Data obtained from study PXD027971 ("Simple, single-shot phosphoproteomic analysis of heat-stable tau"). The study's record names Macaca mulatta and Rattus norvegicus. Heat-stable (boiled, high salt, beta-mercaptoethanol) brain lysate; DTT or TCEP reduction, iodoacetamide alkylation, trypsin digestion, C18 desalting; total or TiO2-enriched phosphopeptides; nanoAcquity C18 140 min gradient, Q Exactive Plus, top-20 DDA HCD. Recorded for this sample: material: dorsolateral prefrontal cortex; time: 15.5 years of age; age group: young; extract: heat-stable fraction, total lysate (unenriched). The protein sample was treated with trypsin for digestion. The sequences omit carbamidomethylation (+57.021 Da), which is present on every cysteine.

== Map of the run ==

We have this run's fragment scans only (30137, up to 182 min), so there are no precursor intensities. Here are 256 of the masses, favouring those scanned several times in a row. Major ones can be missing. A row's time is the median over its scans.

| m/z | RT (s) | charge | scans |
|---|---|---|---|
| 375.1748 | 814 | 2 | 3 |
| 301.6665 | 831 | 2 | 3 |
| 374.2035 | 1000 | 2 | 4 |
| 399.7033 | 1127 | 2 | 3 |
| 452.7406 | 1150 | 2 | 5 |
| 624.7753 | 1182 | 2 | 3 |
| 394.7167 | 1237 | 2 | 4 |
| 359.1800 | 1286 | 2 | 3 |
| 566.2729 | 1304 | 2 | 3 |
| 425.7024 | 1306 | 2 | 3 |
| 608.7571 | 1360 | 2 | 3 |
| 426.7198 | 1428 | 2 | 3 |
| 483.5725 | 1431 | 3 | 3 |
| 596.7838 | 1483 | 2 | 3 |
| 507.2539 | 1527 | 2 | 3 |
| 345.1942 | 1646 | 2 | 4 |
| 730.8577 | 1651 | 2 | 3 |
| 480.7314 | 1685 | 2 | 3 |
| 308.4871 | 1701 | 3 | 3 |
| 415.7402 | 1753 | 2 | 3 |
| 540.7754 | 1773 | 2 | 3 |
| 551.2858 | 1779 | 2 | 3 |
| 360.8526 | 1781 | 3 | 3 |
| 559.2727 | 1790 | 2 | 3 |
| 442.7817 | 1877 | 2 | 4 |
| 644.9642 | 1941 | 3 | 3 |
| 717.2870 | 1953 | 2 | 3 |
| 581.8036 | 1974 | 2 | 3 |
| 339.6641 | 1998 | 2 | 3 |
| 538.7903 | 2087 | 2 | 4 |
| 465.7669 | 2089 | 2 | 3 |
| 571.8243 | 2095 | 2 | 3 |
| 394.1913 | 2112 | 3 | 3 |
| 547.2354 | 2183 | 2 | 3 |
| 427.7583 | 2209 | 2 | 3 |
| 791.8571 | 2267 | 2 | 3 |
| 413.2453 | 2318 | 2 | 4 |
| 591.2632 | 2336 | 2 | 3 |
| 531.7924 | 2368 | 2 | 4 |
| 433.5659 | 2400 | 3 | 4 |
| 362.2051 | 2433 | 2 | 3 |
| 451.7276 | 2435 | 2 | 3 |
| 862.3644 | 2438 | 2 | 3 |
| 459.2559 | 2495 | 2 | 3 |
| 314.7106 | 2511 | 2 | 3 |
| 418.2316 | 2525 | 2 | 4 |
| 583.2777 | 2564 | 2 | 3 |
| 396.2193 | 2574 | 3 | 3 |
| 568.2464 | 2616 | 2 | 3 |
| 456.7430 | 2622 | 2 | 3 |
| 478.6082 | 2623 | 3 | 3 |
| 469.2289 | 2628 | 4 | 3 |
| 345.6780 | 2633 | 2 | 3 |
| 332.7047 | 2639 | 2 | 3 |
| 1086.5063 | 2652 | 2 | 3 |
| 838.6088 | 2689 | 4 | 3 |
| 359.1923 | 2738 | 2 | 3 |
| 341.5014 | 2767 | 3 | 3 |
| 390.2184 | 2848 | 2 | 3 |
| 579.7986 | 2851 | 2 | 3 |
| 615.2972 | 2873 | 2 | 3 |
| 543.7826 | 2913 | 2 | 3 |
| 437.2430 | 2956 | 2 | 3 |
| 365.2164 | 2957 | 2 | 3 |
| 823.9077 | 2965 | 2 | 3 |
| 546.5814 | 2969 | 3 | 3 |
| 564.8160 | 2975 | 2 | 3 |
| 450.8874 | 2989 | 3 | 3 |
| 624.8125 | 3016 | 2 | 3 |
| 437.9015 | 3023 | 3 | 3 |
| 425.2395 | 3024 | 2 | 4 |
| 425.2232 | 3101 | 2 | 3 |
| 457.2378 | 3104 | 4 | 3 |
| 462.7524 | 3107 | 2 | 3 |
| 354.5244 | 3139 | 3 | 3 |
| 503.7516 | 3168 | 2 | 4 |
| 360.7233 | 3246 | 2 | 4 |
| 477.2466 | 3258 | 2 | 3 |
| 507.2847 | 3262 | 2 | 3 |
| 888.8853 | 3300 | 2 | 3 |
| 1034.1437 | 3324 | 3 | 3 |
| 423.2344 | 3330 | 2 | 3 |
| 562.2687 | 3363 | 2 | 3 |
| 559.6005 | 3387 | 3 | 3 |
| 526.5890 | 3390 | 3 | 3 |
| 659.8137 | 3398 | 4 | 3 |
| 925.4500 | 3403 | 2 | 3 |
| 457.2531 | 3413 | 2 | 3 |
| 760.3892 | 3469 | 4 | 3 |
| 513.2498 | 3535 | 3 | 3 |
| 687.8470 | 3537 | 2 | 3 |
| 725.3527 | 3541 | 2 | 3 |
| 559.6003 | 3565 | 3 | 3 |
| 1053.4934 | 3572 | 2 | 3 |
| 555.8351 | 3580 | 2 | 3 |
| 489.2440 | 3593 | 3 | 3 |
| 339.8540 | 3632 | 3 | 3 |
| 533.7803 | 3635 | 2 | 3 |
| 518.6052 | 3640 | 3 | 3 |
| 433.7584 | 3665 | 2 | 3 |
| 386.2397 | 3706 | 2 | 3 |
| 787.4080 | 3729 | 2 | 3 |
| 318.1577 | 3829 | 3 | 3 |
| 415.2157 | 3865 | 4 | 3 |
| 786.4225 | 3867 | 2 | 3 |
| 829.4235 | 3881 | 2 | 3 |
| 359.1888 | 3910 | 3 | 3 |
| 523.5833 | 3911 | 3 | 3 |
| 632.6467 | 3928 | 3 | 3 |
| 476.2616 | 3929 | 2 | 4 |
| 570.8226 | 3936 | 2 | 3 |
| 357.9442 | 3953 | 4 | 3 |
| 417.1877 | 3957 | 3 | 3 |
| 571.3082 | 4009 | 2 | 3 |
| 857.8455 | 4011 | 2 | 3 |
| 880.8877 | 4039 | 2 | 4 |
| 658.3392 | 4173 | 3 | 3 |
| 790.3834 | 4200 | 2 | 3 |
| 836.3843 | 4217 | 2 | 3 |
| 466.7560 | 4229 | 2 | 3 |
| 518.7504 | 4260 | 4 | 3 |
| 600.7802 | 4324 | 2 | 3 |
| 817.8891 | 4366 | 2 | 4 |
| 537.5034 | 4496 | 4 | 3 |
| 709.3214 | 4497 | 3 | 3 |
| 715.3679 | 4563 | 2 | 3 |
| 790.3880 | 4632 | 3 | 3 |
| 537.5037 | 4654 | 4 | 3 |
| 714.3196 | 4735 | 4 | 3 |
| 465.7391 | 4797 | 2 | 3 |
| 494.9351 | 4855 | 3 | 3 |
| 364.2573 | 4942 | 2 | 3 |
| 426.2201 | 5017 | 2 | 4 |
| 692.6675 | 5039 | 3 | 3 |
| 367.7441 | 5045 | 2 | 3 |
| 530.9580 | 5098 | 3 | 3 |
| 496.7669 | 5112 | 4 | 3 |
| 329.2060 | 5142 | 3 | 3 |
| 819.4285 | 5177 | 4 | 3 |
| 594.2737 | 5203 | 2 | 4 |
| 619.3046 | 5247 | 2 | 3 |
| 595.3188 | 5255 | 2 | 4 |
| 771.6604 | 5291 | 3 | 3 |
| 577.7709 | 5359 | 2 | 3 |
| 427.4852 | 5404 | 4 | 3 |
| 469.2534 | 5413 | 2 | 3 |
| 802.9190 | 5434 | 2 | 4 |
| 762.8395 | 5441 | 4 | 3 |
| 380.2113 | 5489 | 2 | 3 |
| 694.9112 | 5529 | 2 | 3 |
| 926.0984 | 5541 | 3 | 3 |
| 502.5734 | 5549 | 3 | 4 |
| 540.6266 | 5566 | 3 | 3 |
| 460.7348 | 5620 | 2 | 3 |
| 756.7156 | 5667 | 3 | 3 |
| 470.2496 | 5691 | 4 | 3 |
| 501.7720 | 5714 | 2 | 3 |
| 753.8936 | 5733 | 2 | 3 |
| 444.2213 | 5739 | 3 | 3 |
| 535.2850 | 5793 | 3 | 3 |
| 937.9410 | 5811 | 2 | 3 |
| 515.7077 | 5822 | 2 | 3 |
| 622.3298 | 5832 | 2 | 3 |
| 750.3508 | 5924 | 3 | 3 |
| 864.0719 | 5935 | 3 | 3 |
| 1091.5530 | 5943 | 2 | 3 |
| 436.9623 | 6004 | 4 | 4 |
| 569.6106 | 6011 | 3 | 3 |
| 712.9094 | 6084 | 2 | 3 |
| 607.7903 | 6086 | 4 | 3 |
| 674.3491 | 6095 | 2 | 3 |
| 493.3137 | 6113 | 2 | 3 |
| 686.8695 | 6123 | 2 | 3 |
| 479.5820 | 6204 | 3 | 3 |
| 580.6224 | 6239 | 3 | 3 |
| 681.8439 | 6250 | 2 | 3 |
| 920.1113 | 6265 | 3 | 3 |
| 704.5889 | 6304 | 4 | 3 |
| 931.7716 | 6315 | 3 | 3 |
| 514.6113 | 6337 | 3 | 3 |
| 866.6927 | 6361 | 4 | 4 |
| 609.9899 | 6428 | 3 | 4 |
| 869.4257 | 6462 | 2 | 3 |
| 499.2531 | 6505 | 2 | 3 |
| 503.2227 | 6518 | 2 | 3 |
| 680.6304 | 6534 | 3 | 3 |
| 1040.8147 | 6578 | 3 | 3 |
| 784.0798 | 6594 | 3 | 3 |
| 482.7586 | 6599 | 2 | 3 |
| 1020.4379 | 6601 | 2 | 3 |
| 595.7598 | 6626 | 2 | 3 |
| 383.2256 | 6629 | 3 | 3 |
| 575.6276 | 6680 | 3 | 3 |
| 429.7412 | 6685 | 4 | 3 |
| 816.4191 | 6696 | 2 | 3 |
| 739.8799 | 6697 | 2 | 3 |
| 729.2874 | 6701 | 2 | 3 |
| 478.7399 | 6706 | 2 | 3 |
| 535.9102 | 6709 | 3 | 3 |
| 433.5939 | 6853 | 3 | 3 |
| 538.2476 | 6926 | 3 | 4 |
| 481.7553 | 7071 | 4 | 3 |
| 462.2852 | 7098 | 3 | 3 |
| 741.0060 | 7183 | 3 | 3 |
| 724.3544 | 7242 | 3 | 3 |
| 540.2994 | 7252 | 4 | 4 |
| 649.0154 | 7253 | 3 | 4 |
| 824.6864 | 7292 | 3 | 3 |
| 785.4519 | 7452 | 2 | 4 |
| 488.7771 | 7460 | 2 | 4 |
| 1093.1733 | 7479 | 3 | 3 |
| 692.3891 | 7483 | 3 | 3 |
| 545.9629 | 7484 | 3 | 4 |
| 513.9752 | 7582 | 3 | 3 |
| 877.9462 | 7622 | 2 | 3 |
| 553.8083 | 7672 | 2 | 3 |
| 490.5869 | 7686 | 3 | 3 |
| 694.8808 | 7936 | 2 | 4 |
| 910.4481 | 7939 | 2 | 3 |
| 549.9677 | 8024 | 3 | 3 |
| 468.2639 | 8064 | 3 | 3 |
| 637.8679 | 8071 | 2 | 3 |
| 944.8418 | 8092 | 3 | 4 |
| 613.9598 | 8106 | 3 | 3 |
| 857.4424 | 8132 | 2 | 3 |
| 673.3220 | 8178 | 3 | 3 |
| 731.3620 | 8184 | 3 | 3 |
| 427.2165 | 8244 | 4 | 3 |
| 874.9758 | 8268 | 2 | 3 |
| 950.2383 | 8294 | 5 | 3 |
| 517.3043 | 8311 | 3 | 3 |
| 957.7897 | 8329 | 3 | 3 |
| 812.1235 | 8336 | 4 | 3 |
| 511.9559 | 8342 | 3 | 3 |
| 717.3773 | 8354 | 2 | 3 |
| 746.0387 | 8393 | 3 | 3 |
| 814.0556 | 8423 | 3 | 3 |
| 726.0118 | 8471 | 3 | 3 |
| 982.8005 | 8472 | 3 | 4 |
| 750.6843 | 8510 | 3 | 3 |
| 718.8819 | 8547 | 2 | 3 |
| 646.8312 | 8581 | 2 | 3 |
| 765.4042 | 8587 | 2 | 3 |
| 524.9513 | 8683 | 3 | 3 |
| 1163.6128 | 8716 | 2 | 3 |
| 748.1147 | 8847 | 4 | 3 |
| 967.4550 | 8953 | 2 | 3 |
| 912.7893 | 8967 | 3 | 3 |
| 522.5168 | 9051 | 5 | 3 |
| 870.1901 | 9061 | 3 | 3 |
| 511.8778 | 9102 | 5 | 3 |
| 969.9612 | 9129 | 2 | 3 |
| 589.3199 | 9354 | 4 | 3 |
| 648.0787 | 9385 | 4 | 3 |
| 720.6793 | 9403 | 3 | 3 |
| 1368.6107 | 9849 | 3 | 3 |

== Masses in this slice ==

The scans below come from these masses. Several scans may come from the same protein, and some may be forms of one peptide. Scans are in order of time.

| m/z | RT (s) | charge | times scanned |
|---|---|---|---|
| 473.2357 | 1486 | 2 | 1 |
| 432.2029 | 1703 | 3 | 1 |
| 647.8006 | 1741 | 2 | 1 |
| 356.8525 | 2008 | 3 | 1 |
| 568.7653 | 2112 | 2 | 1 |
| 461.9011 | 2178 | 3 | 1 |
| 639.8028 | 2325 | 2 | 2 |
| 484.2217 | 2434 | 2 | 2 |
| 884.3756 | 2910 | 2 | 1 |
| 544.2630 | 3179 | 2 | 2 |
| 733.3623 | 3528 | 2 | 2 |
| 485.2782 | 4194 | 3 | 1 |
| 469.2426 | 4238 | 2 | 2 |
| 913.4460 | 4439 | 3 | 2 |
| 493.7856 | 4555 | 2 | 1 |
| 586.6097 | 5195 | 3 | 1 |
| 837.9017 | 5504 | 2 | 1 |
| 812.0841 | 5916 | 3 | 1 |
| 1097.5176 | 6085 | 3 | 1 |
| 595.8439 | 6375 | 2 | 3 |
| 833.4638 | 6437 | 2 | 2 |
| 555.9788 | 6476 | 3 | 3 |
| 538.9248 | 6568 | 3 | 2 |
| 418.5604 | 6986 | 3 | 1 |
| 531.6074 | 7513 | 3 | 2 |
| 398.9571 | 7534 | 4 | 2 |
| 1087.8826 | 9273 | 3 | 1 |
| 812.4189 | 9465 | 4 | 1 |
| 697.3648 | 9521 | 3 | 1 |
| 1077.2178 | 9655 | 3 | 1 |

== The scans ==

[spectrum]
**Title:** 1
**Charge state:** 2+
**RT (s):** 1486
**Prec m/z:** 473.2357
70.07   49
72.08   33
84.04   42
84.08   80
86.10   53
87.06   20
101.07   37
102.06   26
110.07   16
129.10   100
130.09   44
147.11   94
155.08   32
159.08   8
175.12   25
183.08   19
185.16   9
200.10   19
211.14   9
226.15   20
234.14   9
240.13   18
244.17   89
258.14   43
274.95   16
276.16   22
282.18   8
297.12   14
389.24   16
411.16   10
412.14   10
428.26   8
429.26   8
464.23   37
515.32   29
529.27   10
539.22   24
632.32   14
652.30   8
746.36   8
Potential peptides: {"QANDQLEK": "99%"}
Labelled peaks: 84.04 = imm E-H2O | 84.08 = imm K-NH3 | 86.10 = imm L/I | 87.06 = imm N | 101.07 = a1 | 102.06 = imm E | 129.10 = y1-H2O | 130.09 = y1-NH3 | 147.11 = y1 | 183.08 = b2-NH3 | 200.10 = b2 | 258.14 = y2-H2O | 276.16 = y2 | 297.12 = b3-NH3 | 389.24 = y3 | 411.16 = b4-H2O | 412.14 = b4-NH3 | 464.23 = prec-H2O²⁺ | 539.22 = b5-H2O | 632.32 = y5 | 652.30 = b6-H2O | 746.36 = y6

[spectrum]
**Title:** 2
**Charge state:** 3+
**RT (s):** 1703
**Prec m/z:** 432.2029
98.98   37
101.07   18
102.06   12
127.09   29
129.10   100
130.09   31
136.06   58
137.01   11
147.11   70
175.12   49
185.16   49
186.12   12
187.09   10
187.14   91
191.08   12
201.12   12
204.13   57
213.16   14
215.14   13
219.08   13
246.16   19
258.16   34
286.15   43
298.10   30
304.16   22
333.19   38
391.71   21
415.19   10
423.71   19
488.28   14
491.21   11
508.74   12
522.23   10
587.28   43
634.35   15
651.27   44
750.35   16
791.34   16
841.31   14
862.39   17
Potential peptides: {"TLM(+15.99)AAGDKDGDGK": "99%"}
Labelled peaks: 129.10 = y1-H2O | 130.09 = y1-NH3 | 147.11 = y1 | 186.12 = y2-H2O | 187.14 = a2 | 204.13 = y2 | 215.14 = b2 | 491.21 = y5 | 862.39 = y9

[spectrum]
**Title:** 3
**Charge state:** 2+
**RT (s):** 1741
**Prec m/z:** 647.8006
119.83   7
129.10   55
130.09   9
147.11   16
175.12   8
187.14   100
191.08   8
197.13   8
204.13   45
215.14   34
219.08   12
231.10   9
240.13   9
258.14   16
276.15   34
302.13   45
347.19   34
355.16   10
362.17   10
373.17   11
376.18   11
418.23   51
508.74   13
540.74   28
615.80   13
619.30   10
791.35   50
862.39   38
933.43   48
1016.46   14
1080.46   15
Same neutral mass as scan 2, in a different charge state. Shared peaks include that scan's b2, y1, y2 and y9.
Potential peptides: {"TLM(+15.99)AAGDKDGDGK": "99%"}
Labelled peaks: 129.10 = y1-H2O | 130.09 = y1-NH3 | 147.11 = y1 | 187.14 = a2 | 191.08 = int M(+15.99)A-CO | 197.13 = b2-H2O | 204.13 = y2 | 215.14 = b2 | 219.08 = int M(+15.99)A | 302.13 = y3-NH3 | 362.17 = b3 | 376.18 = y4 | 540.74 = y11²⁺ | 615.80 = prec-CH4SO²⁺ | 619.30 = y6 | 791.35 = y8 | 862.39 = y9 | 933.43 = y10 | 1016.46 = y11-CH4SO | 1080.46 = y11

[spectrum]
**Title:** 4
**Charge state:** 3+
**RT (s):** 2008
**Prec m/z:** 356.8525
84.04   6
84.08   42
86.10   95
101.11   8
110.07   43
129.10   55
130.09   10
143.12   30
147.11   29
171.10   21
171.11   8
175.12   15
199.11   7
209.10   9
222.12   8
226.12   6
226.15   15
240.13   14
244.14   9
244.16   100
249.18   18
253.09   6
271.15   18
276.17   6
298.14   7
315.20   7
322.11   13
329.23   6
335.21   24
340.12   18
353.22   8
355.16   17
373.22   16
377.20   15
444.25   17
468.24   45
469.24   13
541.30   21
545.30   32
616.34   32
Potential peptides: {"LSDHATAPTR": "99%"}
Labelled peaks: 86.10 = imm L/I | 110.07 = imm H | 175.12 = y1 | 276.17 = y2 | 298.14 = b3-H2O | 322.11 = int SDH-H2O | 340.12 = int SDH | 373.22 = y3 | 377.20 = y7²⁺ | 444.25 = y4 | 545.30 = y5 | 616.34 = y6

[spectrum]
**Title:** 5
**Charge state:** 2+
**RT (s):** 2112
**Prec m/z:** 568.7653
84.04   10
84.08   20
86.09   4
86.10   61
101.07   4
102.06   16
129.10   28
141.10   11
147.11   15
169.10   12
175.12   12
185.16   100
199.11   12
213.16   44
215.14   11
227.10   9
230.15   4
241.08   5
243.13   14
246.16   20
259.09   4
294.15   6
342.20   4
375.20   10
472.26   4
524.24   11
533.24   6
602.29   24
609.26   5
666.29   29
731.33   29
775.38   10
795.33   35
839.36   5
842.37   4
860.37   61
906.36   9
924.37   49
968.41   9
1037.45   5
Potential peptides: {"VLEEGSM(+15.99)EAR": "99%"}
Labelled peaks: 84.04 = imm E-H2O | 86.10 = imm L/I | 102.06 = imm E | 175.12 = y1 | 185.16 = a2 | 213.16 = b2 | 215.14 = int LE-CO | 241.08 = int EE-H2O | 243.13 = int LE | 246.16 = y2 | 259.09 = int EE | 342.20 = b3 | 375.20 = y3 | 602.29 = y6-CH4SO | 609.26 = y5 | 666.29 = y6 | 731.33 = y7-CH4SO | 795.33 = y7 | 860.37 = y8-CH4SO | 906.36 = y8-H2O | 924.37 = y8 | 1037.45 = y9

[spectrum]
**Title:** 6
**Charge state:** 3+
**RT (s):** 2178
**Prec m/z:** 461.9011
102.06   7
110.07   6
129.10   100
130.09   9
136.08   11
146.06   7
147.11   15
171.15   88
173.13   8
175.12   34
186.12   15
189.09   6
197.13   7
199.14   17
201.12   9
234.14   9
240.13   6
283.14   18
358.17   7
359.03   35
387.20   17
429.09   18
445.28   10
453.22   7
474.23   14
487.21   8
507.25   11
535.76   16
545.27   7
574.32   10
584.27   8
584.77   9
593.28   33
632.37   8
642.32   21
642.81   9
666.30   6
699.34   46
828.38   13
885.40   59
Potential peptides: {"VVN(+0.98)GKGEGPASPDR": "99%"}
Labelled peaks: 102.06 = imm E | 171.15 = a2 | 175.12 = y1 | 186.12 = int GK | 199.14 = b2 | 358.17 = int N(+0.98)GKG | 387.20 = y3 | 474.23 = y4 | 507.25 = y10²⁺ | 535.76 = y11²⁺ | 545.27 = y5 | 584.27 = y12-H2O²⁺ | 584.77 = y12-H2O²⁺ iso1 | 593.28 = y12²⁺ | 642.32 = y6 | 642.81 = y13²⁺ | 699.34 = y7 | 828.38 = y8 | 885.40 = y9

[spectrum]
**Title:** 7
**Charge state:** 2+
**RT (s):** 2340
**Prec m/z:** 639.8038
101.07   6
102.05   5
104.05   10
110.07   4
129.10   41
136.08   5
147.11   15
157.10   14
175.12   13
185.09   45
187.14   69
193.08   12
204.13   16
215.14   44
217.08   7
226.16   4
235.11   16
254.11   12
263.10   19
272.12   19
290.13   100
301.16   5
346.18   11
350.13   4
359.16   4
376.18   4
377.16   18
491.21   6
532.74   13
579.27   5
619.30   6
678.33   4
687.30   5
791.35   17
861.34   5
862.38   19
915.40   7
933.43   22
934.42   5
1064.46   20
Compared with scan 3, the neutral mass is about 15.99 Da lighter. The peaks in common include scan 3's b2, y1, y2, y4, y6, y8, y9 and y10. Moved by the same mass, divided by the ion's charge: that scan's b3 to 346.18, y11 to 1064.46, y11²⁺ to 532.74.
Potential peptides: {"TLMAAGDKDGDGK": "99%"}
Labelled peaks: 104.05 = imm M | 129.10 = y1-H2O | 147.11 = y1 | 187.14 = a2 | 204.13 = y2 | 215.14 = b2 | 346.18 = b3 | 359.16 = y4-NH3 | 376.18 = y4 | 491.21 = y5 | 532.74 = y11²⁺ | 619.30 = y6 | 791.35 = y8 | 862.38 = y9 | 915.40 = y10-H2O | 933.43 = y10 | 1064.46 = y11

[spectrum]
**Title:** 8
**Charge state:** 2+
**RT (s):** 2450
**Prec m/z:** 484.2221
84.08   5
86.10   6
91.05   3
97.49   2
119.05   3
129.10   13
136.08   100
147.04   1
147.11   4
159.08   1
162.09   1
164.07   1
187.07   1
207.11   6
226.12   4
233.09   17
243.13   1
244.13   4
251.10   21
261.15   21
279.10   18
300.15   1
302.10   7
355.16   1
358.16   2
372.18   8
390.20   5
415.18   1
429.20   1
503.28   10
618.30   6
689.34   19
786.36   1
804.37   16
Potential peptides: {"YDADLENK": "99%"}
Labelled peaks: 84.08 = imm K-NH3 | 86.10 = imm L/I | 129.10 = y1-H2O | 136.08 = imm Y | 147.11 = y1 | 159.08 = int DA-CO | 187.07 = int DA | 243.13 = int LE | 244.13 = y2-NH3 | 251.10 = a2 | 261.15 = y2 | 279.10 = b2 | 300.15 = int ADL | 302.10 = int DAD | 358.16 = int DLE | 372.18 = y3-H2O | 390.20 = y3 | 415.18 = int DADL | 429.20 = int ADLE | 503.28 = y4 | 618.30 = y5 | 689.34 = y6 | 786.36 = y7-H2O | 804.37 = y7

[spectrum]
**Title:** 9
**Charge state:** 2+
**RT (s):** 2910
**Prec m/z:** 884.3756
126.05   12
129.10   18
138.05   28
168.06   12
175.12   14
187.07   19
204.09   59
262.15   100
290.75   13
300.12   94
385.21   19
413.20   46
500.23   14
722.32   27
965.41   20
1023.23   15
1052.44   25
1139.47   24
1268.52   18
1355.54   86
Potential peptides: {"(+42.01)-AADISESSGADCKGDSR": "99%"}
Labelled peaks: 175.12 = y1 | 187.07 = int AD | 262.15 = y2 | 300.12 = b3 | 385.21 = a4 | 413.20 = b4 | 500.23 = b5 | 722.32 = y6 | 965.41 = y9 | 1052.44 = y10 | 1139.47 = y11 | 1268.52 = y12 | 1355.54 = y13

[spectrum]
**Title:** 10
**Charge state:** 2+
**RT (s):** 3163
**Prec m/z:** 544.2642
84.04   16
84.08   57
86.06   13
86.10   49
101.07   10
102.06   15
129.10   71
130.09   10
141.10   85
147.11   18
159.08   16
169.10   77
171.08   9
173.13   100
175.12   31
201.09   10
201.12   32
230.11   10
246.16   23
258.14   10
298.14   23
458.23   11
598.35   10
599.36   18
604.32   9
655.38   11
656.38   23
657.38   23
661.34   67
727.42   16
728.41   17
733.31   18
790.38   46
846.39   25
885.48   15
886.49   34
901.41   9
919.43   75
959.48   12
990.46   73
Potential peptides: {"PAEEGGMQLR": "99%"}
Labelled peaks: 84.04 = imm E-H2O | 86.10 = imm L/I | 101.07 = imm Q | 102.06 = imm E | 141.10 = a2 | 169.10 = b2 | 175.12 = y1 | 201.09 = int AE | 298.14 = b3 | 604.32 = y5 | 661.34 = y6 | 790.38 = y7 | 901.41 = y8-H2O | 919.43 = y8 | 990.46 = y9

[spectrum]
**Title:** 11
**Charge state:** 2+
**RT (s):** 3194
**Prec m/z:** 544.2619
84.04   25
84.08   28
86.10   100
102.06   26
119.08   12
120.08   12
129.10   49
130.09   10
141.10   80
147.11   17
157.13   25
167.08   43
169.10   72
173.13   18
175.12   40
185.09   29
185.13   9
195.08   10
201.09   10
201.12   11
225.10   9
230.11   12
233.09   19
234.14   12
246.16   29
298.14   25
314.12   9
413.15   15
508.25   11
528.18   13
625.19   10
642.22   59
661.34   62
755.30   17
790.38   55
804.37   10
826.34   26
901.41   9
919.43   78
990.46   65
The same precursor as scan 10. Shared peaks include scan 10's b2, b3, y1, y6, y7, y8 and y9.
Potential peptides: {"PAEEGGMQLR": "99%"}
Labelled peaks: 84.04 = imm E-H2O | 86.10 = imm L/I | 102.06 = imm E | 141.10 = a2 | 169.10 = b2 | 175.12 = y1 | 201.09 = int AE | 298.14 = b3 | 661.34 = y6 | 790.38 = y7 | 901.41 = y8-H2O | 919.43 = y8 | 990.46 = y9

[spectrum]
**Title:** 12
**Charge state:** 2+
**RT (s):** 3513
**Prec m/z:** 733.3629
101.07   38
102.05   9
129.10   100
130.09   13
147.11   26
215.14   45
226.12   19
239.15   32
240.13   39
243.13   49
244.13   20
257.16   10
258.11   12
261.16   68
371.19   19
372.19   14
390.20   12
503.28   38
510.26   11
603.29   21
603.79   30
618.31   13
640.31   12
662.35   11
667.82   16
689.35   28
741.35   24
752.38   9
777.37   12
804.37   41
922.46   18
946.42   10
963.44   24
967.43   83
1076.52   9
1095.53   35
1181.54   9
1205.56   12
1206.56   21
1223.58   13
Relative to scan 8, this peptide measures about 498.28 Da heavier. Shared peaks include scan 8's y1, y2, y3, y4, y5, y6 and y7. Shifted by that mass: scan 8's b2 to 777.37 (b6 here).
Potential peptides: {"IEQKYDADLENK": "99%"}
Labelled peaks: 101.07 = imm Q | 102.05 = imm E | 129.10 = y1-H2O | 130.09 = y1-NH3 | 147.11 = y1 | 215.14 = a2 | 243.13 = b2 | 244.13 = y2-NH3 | 257.16 = int QK | 258.11 = int EQ | 261.16 = y2 | 371.19 = b3 | 372.19 = y3-H2O | 390.20 = y3 | 503.28 = y4 | 603.29 = b10²⁺ | 603.79 = y10-NH3²⁺ | 618.31 = y5 | 662.35 = b5 | 667.82 = y11-H2O²⁺ | 689.35 = y6 | 777.37 = b6 | 804.37 = y7 | 946.42 = b8-NH3 | 963.44 = b8 | 967.43 = y8 | 1076.52 = b9 | 1095.53 = y9 | 1205.56 = b10 | 1206.56 = y10-NH3 | 1223.58 = y10

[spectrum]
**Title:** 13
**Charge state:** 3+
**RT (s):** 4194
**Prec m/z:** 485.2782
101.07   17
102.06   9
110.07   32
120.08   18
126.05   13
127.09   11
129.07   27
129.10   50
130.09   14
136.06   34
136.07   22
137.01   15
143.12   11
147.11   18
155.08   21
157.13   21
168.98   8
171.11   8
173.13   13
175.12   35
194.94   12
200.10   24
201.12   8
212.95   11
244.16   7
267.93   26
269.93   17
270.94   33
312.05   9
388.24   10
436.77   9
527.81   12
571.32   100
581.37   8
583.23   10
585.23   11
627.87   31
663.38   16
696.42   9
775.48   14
Potential peptides: {"GAAISNNIVVRPSR": "90%"}
Labelled peaks: 101.07 = a2 | 129.07 = b2 | 175.12 = y1 | 200.10 = b3 | 527.81 = y9²⁺ | 571.32 = y10²⁺ | 627.87 = y11²⁺ | 663.38 = y12²⁺ | 696.42 = y6-NH3

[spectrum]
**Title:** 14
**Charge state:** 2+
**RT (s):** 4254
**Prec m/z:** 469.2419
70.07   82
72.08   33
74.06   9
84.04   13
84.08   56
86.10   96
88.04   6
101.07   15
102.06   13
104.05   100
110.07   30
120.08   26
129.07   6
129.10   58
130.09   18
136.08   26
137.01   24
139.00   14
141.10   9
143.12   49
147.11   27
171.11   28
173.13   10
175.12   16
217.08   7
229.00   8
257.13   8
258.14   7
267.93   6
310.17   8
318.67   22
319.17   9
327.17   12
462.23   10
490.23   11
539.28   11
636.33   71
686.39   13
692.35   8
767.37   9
Potential peptides: {"GLMPGTAYK": "90%"}
Labelled peaks: 70.07 = imm P | 74.06 = imm T | 84.08 = imm K-NH3 | 86.10 = imm L/I | 104.05 = imm M | 129.10 = y1-H2O | 130.09 = y1-NH3 | 136.08 = imm Y | 143.12 = a2 | 147.11 = y1 | 171.11 = b2 | 310.17 = y2 | 318.67 = y6²⁺ | 327.17 = int PGTA | 490.23 = int PGTAY | 539.28 = y5 | 636.33 = y6 | 767.37 = y7

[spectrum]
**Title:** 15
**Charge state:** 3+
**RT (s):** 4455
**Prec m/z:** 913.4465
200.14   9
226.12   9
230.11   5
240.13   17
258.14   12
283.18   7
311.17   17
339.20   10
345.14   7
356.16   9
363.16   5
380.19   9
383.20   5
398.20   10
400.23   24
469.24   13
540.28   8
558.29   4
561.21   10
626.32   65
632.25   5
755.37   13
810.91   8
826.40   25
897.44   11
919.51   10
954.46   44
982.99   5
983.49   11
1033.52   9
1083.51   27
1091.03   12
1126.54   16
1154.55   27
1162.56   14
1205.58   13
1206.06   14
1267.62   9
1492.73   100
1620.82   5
Potential peptides: {"LGSASAADTGSEAKPGALAEGAAEPEPQR": "99%"}
Labelled peaks: 200.14 = int AK | 226.12 = int PQ | 230.11 = int ASA | 240.13 = b3-H2O | 258.14 = b3 | 283.18 = int KPG | 311.17 = b4-H2O | 339.20 = int PGAL | 345.14 = int SAAD | 383.20 = y3-NH3 | 398.20 = b5-H2O | 400.23 = y3 | 469.24 = b6-H2O | 540.28 = b7-H2O | 558.29 = b7 | 626.32 = y5 | 755.37 = y6 | 810.91 = y16²⁺ | 826.40 = y7 | 897.44 = y8 | 954.46 = y9 | 982.99 = y20²⁺ | 983.49 = b23-H2O²⁺ | 1033.52 = y21²⁺ | 1083.51 = y10 | 1091.03 = y22²⁺ | 1126.54 = y23²⁺ | 1154.55 = y11 | 1205.58 = y25²⁺ | 1267.62 = y12 | 1492.73 = y15 | 1620.82 = y16

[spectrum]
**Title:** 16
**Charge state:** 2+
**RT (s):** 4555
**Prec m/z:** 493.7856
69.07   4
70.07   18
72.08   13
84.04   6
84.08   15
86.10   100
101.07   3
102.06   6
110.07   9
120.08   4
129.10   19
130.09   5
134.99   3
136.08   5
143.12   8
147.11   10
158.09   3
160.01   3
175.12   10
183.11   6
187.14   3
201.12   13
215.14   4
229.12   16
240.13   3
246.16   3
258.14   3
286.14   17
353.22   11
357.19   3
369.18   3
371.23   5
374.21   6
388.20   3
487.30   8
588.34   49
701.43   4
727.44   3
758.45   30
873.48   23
Potential peptides: {"IDGITIQAR": "99%"}
Labelled peaks: 84.04 = imm Q-NH3 | 86.10 = imm L/I | 101.07 = imm Q | 158.09 = y1-NH3 | 175.12 = y1 | 187.14 = int IT-CO | 201.12 = a2 | 215.14 = int IT | 229.12 = b2 | 246.16 = y2 | 258.14 = a3 | 286.14 = b3 | 357.19 = y3-NH3 | 374.21 = y3 | 487.30 = y4 | 588.34 = y5 | 701.43 = y6 | 758.45 = y7 | 873.48 = y8

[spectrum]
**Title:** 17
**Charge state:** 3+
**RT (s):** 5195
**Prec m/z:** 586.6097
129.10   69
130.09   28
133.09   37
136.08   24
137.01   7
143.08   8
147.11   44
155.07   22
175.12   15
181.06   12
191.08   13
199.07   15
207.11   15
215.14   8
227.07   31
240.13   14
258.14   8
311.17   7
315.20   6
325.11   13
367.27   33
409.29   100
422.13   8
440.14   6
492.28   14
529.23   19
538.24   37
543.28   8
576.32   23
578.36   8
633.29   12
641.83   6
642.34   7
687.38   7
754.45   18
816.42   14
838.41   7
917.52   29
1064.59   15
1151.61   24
Potential peptides: {"EDGSSMSFYVRPSPAK": "90%"}
Labelled peaks: 129.10 = y1-H2O | 130.09 = y1-NH3 | 136.08 = imm Y | 147.11 = y1 | 227.07 = b2-H2O | 315.20 = y3 | 576.32 = y10²⁺ | 641.83 = y11²⁺ | 642.34 = y11²⁺ iso1 | 754.45 = y7 | 917.52 = y8 | 1064.59 = y9 | 1151.61 = y10

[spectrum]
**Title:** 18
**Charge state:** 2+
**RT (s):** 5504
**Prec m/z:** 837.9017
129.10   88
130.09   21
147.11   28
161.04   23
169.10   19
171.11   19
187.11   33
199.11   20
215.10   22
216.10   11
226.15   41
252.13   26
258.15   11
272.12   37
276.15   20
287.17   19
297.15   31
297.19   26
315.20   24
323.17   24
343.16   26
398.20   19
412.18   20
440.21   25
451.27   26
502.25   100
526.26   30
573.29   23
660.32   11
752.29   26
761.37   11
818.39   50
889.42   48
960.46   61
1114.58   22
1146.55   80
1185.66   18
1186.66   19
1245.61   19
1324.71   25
Potential peptides: {"DVGASVWAAGTSAPEEK": "99%"}
Labelled peaks: 129.10 = y1-H2O | 130.09 = y1-NH3 | 147.11 = y1 | 169.10 = int AP | 187.11 = a2 | 215.10 = b2 | 216.10 = int GAS | 258.15 = y2-H2O | 272.12 = b3 | 276.15 = y2 | 343.16 = b4 | 412.18 = b5-H2O | 502.25 = y4 | 573.29 = y5 | 660.32 = y6 | 761.37 = y7 | 818.39 = y8 | 889.42 = y9 | 960.46 = y10 | 1146.55 = y11 | 1245.61 = y12

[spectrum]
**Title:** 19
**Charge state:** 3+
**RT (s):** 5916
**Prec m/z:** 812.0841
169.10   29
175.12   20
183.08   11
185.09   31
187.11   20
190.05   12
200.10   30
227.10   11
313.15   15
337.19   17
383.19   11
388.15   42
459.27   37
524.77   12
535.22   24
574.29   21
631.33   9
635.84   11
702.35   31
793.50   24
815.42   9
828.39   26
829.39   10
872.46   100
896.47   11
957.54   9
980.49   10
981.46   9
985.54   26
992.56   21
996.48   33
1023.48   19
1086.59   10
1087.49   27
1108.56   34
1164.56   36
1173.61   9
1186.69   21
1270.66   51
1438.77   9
Potential peptides: {"MKEPSSPAPAPAPSTLGLQDGNLR": "90%"}
Labelled peaks: 169.10 = int PA | 175.12 = y1 | 185.09 = int PS | 227.10 = int EP | 337.19 = int PAPA | 459.27 = y4 | 574.29 = y5 | 631.33 = b13²⁺ | 635.84 = y12²⁺ | 702.35 = y6 | 828.39 = b8 | 872.46 = y8 | 985.54 = y9 | 996.48 = b10 | 1086.59 = y10 | 1164.56 = b12 | 1173.61 = y11 | 1270.66 = y12 | 1438.77 = y14

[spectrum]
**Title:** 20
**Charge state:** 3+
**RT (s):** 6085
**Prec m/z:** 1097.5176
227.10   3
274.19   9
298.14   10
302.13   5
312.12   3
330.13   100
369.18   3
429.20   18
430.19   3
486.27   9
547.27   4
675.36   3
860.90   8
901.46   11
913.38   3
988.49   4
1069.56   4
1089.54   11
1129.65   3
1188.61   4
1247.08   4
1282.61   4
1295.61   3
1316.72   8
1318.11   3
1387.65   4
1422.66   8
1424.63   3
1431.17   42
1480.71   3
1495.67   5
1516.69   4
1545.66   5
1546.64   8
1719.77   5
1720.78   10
Potential peptides: {"EEAVAAEVGWMTSVKDWAGVM(+15.99)IS(+79.97)AQTLTGR isolated at M+1": "30%", "EEAVAAEVGWM(+15.99)TSVKDWAGVMIS(+79.97)AQTLTGR isolated at M+1": "10%", "EEAVAAEVGWM(+15.99)TSVKDWAGVMISAQT(+79.97)LTGR isolated at M+1": "10%", "EEAVAAEVGWM(+15.99)TSVKDWAGVMISAQTLT(+79.97)GR isolated at M+1": "5%", "something else": "45%"}
Too few site-determining ions to place the modification firmly.
Labelled peaks for the first candidate: 302.13 = a3 | 312.12 = b3-H2O | 330.13 = b3 | 429.20 = b4 | 1295.61 = y23²⁺ | 1431.17 = y26²⁺ | 1480.71 = y27²⁺

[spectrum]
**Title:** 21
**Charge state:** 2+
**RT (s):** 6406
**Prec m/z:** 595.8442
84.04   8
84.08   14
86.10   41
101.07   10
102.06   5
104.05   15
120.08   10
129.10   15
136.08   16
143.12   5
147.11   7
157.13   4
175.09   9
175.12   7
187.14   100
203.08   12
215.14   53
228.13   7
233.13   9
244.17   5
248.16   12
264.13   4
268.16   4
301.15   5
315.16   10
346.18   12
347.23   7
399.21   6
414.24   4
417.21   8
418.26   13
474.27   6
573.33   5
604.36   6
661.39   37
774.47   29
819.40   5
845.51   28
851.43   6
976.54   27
Potential peptides: {"TLMALGSVAVTK": "99%"}
Labelled peaks: 84.08 = imm K-NH3 | 86.10 = imm L/I | 104.05 = imm M | 129.10 = y1-H2O | 147.11 = y1 | 175.09 = int MA-CO | 187.14 = a2 | 203.08 = int MA | 215.14 = b2 | 248.16 = y2 | 315.16 = int GSVA | 346.18 = b3 | 347.23 = y3 | 399.21 = b4-H2O | 417.21 = b4 | 418.26 = y4 | 604.36 = y6 | 661.39 = y7 | 774.47 = y8 | 845.51 = y9 | 976.54 = y10

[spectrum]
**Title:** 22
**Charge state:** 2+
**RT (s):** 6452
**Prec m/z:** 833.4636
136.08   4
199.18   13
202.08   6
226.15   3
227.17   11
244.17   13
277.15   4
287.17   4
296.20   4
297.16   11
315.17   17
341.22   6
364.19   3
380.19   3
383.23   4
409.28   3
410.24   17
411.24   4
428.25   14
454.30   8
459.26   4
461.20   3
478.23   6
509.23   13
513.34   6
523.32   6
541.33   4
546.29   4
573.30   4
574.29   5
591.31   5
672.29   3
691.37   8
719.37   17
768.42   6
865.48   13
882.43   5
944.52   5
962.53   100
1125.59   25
Potential peptides: {"LINSLYPPGQEPIPK": "99%"}
Labelled peaks: 136.08 = imm Y | 199.18 = a2 | 202.08 = int NS | 226.15 = y2-H2O | 227.17 = b2 | 244.17 = y2 | 277.15 = int LY | 297.16 = int INS-H2O | 315.17 = int INS | 341.22 = b3 | 364.19 = int SLY | 380.19 = int PPGQ | 410.24 = b4-H2O | 428.25 = b4 | 454.30 = y4 | 478.23 = int NSLY | 509.23 = int PPGQE | 513.34 = a5 | 523.32 = b5-H2O | 541.33 = b5 | 768.42 = y7 | 865.48 = y8 | 944.52 = y9-H2O | 962.53 = y9 | 1125.59 = y10

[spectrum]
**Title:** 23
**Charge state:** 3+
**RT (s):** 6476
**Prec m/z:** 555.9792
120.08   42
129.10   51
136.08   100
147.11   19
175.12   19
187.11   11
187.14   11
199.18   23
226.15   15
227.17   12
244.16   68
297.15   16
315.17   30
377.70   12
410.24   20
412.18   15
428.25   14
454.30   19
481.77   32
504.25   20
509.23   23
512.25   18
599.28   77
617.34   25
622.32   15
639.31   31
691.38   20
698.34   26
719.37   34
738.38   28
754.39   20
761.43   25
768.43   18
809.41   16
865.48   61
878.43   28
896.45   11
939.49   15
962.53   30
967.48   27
Same neutral mass as scan 22, at another charge and at about the same time. Recurring here: that scan's b2, b4, y2, y4, y7, y8 and y9.
Potential peptides: {"LINSLYPPGQEPIPK": "99%"}
Labelled peaks: 129.10 = y1-H2O | 136.08 = imm Y | 147.11 = y1 | 199.18 = a2 | 226.15 = y2-H2O | 227.17 = b2 | 244.16 = y2 | 297.15 = int INS-H2O | 315.17 = int INS | 410.24 = b4-H2O | 412.18 = int PGQE | 428.25 = b4 | 454.30 = y4 | 481.77 = y9²⁺ | 509.23 = int PPGQE | 622.32 = int PGQEPI | 768.43 = y7 | 865.48 = y8 | 962.53 = y9

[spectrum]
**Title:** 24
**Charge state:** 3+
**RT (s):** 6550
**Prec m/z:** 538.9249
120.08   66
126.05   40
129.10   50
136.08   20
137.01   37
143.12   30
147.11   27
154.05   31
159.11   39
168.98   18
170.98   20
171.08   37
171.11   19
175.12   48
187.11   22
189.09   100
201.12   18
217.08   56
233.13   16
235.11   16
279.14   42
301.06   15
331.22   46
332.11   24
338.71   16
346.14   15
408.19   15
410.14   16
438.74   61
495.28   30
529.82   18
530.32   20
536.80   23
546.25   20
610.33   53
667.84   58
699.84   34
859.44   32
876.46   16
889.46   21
Potential peptides: {"SEDFM(+15.99)LPAYVDRR": "99%"}
Labelled peaks: 120.08 = imm F | 136.08 = imm Y | 175.12 = y1 | 189.09 = a2 | 217.08 = b2 | 235.11 = int AY | 331.22 = y2 | 332.11 = b3 | 408.19 = int FM(+15.99)L | 410.14 = int DFM(+15.99) | 438.74 = y7²⁺ | 495.28 = y8²⁺ | 546.25 = int PAYVD | 667.84 = y11-CH4SO²⁺ | 699.84 = y11²⁺ | 859.44 = y7-NH3 | 876.46 = y7

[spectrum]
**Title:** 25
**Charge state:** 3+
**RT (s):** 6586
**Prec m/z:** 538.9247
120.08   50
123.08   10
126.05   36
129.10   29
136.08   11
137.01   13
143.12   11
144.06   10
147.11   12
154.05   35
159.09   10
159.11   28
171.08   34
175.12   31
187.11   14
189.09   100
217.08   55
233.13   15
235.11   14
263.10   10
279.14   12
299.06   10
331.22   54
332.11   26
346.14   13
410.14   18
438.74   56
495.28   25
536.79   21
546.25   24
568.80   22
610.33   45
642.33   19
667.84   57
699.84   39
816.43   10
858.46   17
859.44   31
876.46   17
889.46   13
Same precursor as scan 24. Recurring here: that scan's b2, b3, y1, y2, y7, y7²⁺, y8²⁺ and y11²⁺.
Potential peptides: {"SEDFM(+15.99)LPAYVDRR": "99%"}
Labelled peaks: 120.08 = imm F | 136.08 = imm Y | 175.12 = y1 | 189.09 = a2 | 217.08 = b2 | 235.11 = int AY | 263.10 = int DF | 331.22 = y2 | 332.11 = b3 | 410.14 = int DFM(+15.99) | 438.74 = y7²⁺ | 495.28 = y8²⁺ | 536.79 = y9-CH4SO²⁺ | 546.25 = int PAYVD | 568.80 = y9²⁺ | 610.33 = y10-CH4SO²⁺ | 642.33 = y10²⁺ | 667.84 = y11-CH4SO²⁺ | 699.84 = y11²⁺ | 858.46 = y7-H2O | 859.44 = y7-NH3 | 876.46 = y7

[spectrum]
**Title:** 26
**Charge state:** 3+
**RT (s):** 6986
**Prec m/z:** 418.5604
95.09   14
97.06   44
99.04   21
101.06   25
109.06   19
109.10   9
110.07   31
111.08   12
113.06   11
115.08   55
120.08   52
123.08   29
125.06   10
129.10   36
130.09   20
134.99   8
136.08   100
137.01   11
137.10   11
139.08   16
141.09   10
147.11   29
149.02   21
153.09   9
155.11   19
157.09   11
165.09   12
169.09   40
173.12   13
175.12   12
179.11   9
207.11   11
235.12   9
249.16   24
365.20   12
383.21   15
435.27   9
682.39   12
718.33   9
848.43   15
Potential peptides: {"LYASHFQFIK": "60%", "something else": "40%"}
Labelled peaks: 110.07 = imm H | 120.08 = imm F | 129.10 = y1-H2O | 130.09 = y1-NH3 | 136.08 = imm Y | 147.11 = y1 | 249.16 = a2 | 682.39 = y5

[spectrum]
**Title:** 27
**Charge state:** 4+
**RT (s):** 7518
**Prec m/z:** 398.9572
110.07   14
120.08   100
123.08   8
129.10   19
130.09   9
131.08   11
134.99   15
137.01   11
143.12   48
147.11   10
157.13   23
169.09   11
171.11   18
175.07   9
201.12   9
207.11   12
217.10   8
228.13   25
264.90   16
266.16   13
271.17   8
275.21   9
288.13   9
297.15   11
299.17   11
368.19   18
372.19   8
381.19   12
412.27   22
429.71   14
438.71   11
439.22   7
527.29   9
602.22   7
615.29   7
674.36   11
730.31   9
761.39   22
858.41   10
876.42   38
Potential peptides: {"AVGAFSAIDSFDHKK": "99%"}
Labelled peaks: 110.07 = imm H | 120.08 = imm F | 129.10 = y1-H2O | 130.09 = y1-NH3 | 143.12 = a2 | 147.11 = y1 | 171.11 = b2 | 228.13 = b3 | 266.16 = int HK | 271.17 = a4 | 275.21 = y2 | 299.17 = b4 | 372.19 = y6-H2O²⁺ | 381.19 = y14⁴⁺ | 412.27 = y3 | 429.71 = y7-H2O²⁺ | 438.71 = y7²⁺ | 527.29 = y4 | 674.36 = y5 | 761.39 = y6 | 858.41 = y7-H2O | 876.42 = y7

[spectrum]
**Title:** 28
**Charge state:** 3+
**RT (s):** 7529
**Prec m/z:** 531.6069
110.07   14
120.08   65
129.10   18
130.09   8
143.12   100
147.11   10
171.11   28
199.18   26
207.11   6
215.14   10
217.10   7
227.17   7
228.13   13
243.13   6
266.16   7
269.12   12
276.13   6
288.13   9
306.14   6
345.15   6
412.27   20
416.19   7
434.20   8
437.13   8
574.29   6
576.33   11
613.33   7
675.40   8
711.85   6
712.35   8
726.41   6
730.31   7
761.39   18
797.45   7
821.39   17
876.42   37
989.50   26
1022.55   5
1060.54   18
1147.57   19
The same neutral mass as scan 27, in a different charge state and at about the same time. Recurring here: scan 27's b2, b3, y1, y3, y6 and y7.
Potential peptides: {"AVGAFSAIDSFDHKK": "99%"}
Labelled peaks: 110.07 = imm H | 120.08 = imm F | 129.10 = y1-H2O | 130.09 = y1-NH3 | 143.12 = a2 | 147.11 = y1 | 171.11 = b2 | 228.13 = b3 | 266.16 = int HK | 276.13 = int GAF | 288.13 = int AFS-H2O | 306.14 = int AFS | 412.27 = y3 | 574.29 = y10²⁺ | 711.85 = y13²⁺ | 712.35 = y13²⁺ iso1 | 761.39 = y6 | 876.42 = y7 | 989.50 = y8 | 1060.54 = y9 | 1147.57 = y10

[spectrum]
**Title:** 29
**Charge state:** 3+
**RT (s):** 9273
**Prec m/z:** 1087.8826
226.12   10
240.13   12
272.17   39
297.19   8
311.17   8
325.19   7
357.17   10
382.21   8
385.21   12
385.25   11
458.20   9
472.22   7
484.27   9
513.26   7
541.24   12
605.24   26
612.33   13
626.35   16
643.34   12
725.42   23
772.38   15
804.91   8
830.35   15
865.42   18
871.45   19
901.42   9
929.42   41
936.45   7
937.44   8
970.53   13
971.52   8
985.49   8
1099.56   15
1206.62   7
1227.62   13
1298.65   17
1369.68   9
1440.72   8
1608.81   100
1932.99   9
Potential peptides: {"IQDVGLVPM(+15.99)GGVM(+15.99)PGAVPAAAAQEVVEEEIPR": "99%"}
Labelled peaks: 226.12 = int PGA | 240.13 = int PAA | 272.17 = y2 | 311.17 = int PAAA | 325.19 = int PGAV | 357.17 = b3 | 382.21 = int PAAAA | 385.21 = int DVGL | 385.25 = y3 | 458.20 = int PM(+15.99)GGV | 513.26 = b5 | 605.24 = int PM(+15.99)GGVM(+15.99) | 626.35 = b6 | 643.34 = y5 | 725.42 = b7 | 772.38 = y6 | 804.91 = y15²⁺ | 871.45 = y7 | 970.53 = y8 | 1099.56 = y9 | 1227.62 = y10 | 1298.65 = y11 | 1369.68 = y12 | 1440.72 = y13 | 1608.81 = y15 | 1932.99 = y19

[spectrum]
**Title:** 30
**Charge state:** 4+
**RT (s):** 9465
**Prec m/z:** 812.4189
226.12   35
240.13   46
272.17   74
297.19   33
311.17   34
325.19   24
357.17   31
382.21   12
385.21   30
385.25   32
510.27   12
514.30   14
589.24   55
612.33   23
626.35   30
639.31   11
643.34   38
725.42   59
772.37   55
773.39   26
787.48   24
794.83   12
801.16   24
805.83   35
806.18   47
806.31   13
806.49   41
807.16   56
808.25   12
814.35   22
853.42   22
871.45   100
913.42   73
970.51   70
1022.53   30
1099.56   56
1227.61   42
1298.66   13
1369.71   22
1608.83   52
Potential peptides: {"IQDVGLVPMGGVMP(+15.99)GAVPAAAAQEVVEEEIPR isolated at M+1": "55%", "IQDVGLVPMGGVM(+15.99)PGAVPAAAAQEVVEEEIPR isolated at M+1": "20%", "IQDVGLVPM(+15.99)GGVMPGAVPAAAAQEVVEEEIPR isolated at M+1": "15%", "something else": "10%"}
Too few site-determining ions to place the modification firmly.
Labelled peaks for the first candidate: 240.13 = int PAA | 272.17 = y2 | 311.17 = int PAAA | 325.19 = int GAVP | 357.17 = b3 | 382.21 = int PAAAA | 385.21 = int DVGL | 385.25 = y3 | 510.27 = int PAAAAQ | 514.30 = y4 | 626.35 = b6 | 643.34 = y5 | 725.42 = b7 | 871.45 = y7 | 970.51 = y8 | 1099.56 = y9 | 1227.61 = y10 | 1298.66 = y11 | 1369.71 = y12 | 1608.83 = y15

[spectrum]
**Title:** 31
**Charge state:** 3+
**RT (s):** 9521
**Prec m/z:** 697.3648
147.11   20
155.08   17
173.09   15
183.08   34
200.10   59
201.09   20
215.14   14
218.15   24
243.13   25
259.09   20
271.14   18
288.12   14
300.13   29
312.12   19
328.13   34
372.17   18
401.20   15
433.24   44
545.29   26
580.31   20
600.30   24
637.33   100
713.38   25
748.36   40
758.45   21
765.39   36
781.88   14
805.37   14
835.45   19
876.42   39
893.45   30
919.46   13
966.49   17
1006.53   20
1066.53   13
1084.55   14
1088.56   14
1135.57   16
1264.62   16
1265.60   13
Potential peptides: {"AQASEILLEELQQGFSQAK": "99%"}
Labelled peaks: 147.11 = y1 | 183.08 = b2-NH3 | 200.10 = b2 | 215.14 = int EI-CO | 218.15 = y2 | 243.13 = int EI | 259.09 = int EE | 271.14 = b3 | 288.12 = int ASE | 372.17 = int LEE | 401.20 = int ASEI | 433.24 = y4 | 580.31 = y5 | 600.30 = b6 | 637.33 = y6 | 713.38 = b7 | 748.36 = y7-NH3 | 765.39 = y7 | 876.42 = y8-NH3 | 893.45 = y8 | 1006.53 = y9 | 1066.53 = b10-H2O | 1084.55 = b10 | 1135.57 = y10 | 1264.62 = y11

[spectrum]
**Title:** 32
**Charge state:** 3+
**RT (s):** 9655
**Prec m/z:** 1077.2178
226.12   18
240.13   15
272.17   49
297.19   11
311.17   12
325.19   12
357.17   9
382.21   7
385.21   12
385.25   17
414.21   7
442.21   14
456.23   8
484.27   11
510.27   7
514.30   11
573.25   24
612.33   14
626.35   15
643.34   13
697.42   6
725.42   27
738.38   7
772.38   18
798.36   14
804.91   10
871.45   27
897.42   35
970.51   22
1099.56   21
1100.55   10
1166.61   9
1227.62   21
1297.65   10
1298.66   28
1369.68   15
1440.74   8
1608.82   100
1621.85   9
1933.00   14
Compared with scan 29, the neutral mass is about 31.99 Da lighter. Recurring here: scan 29's y9, y10, y11, y12, y13, y15, y15²⁺ and y19.
Potential peptides: {"IQDVGLVPMGGVMPGAVPAAAAQEVVEEEIPR": "90%"}
Labelled peaks: 226.12 = int PGA | 240.13 = int PAA | 272.17 = y2 | 311.17 = int PAAA | 325.19 = int PGAV | 357.17 = b3 | 382.21 = int PAAAA | 385.21 = int DVGL | 385.25 = y3 | 442.21 = int PMGGV | 510.27 = int PAAAAQ | 514.30 = y4 | 573.25 = int PMGGVM | 626.35 = b6 | 643.34 = y5 | 697.42 = a7 | 725.42 = b7 | 772.38 = y6 | 804.91 = y15²⁺ | 871.45 = y7 | 970.51 = y8 | 1099.56 = y9 | 1166.61 = b12 | 1227.62 = y10 | 1297.65 = b13 | 1298.66 = y11 | 1369.68 = y12 | 1440.74 = y13 | 1608.82 = y15 | 1621.85 = b17 | 1933.00 = y19

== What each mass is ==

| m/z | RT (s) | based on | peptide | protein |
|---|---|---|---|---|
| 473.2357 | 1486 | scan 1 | QANDQLEK | RABEP1 |
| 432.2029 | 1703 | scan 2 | TLM(+15.99)AAGDKDGDGK | Parvalbumin (A0A8J8YLY9) |
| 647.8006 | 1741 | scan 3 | TLM(+15.99)AAGDKDGDGK | Parvalbumin (A0A8J8YLY9) |
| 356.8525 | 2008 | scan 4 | LSDHATAPTR | DUT |
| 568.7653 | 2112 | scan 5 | VLEEGSM(+15.99)EAR | CCDC124 |
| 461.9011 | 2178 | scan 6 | VVN(+0.98)GKGEGPASPDR | NRCAM |
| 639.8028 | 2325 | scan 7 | TLMAAGDKDGDGK | Parvalbumin (A0A8J8YLY9) |
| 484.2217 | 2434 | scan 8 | YDADLENK | Transgelin (A0A8J8Y7B5) |
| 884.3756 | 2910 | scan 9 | (+42.01)-AADISESSGADCKGDSR | Density-regulated protein (G7N634) |
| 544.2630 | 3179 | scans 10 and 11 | PAEEGGMQLR | DUT |
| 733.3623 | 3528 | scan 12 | IEQKYDADLENK | Transgelin (A0A8J8Y7B5) |
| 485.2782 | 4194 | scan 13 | GAAISNNIVVRPSR | NRCAM |
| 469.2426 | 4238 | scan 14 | GLMPGTAYK | NRCAM |
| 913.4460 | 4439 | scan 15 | LGSASAADTGSEAKPGALAEGAAEPEPQR | TERF2IP |
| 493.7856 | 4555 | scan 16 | IDGITIQAR | SPTAN1 |
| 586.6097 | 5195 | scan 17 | EDGSSMSFYVRPSPAK | TERF2IP |
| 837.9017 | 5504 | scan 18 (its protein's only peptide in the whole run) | DVGASVWAAGTSAPEEK | PPP6R2 (rests on one peptide) |
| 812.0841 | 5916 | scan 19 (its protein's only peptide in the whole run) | MKEPSSPAPAPAPSTLGLQDGNLR | CHCHD6 (rests on one peptide) |
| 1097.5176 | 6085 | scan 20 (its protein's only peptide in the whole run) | EEAVAAEVGWMTSVKDWAGVM(+15.99)IS(+79.97)AQTLTGR isolated at M+1 (only a guess) | KCNMA1, if the peptide is right (rests on one peptide) |
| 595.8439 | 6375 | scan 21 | TLMALGSVAVTK | Transgelin (A0A8J8Y7B5) |
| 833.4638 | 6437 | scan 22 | LINSLYPPGQEPIPK | Transgelin (A0A8J8Y7B5) |
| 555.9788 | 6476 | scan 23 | LINSLYPPGQEPIPK | Transgelin (A0A8J8Y7B5) |
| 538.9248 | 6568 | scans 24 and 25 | SEDFM(+15.99)LPAYVDRR | COX4I1 |
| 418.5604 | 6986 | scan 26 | LYASHFQFIK (uncertain) | NUDT9, if the peptide is right |
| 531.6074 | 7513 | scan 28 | AVGAFSAIDSFDHKK | Parvalbumin (A0A8J8YLY9) |
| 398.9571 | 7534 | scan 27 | AVGAFSAIDSFDHKK | Parvalbumin (A0A8J8YLY9) |
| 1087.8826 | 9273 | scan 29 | IQDVGLVPM(+15.99)GGVM(+15.99)PGAVPAAAAQEVVEEEIPR | SLC25A10 |
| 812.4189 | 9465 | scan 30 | IQDVGLVPMGGVMP(+15.99)GAVPAAAAQEVVEEEIPR isolated at M+1 (site uncertain) | SLC25A10 |
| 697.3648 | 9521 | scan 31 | AQASEILLEELQQGFSQAK | RABEP1 |
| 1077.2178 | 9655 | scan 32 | IQDVGLVPMGGVMPGAVPAAAAQEVVEEEIPR | SLC25A10 |

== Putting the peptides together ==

- Scans 1 and 31: 2 peptides of Rab GTPase-binding effector protein 1 (RABEP1, H9ESF8). These scans cover residues 566-573 and 603-621 of its 862 residues.
- Scans 2, 3, 7, 27 and 28: 2 peptides of Parvalbumin (EGK_02999, A0A8J8YLY9). These scans cover residues 15-29 and 85-97 of its 110 residues.
- Scans 4, 10 and 11: 2 peptides of Deoxyuridine 5'-triphosphate nucleotidohydrolase (DUT, H9FQV9). These scans cover residues 106-115 and 119-128 of its 252 residues.
- Scans 6, 13 and 14: 3 peptides of Neuronal cell adhesion molecule (NRCAM, F6V7H4). These scans cover residues 130-143, 930-943 and 1125-1133 of its 1308 residues.
- Scans 8, 12, 21, 22 and 23: 4 peptides of Transgelin (EGK_11281, A0A8J8Y7B5). These scans cover residues 18-29, 65-79 and 128-139 of its 199 residues.
- Scans 15 and 17: 2 peptides of Telomeric repeat-binding factor 2-interacting protein 1 (TERF2IP, H9FW07). These scans cover residues 24-39 and 101-129 of its 400 residues.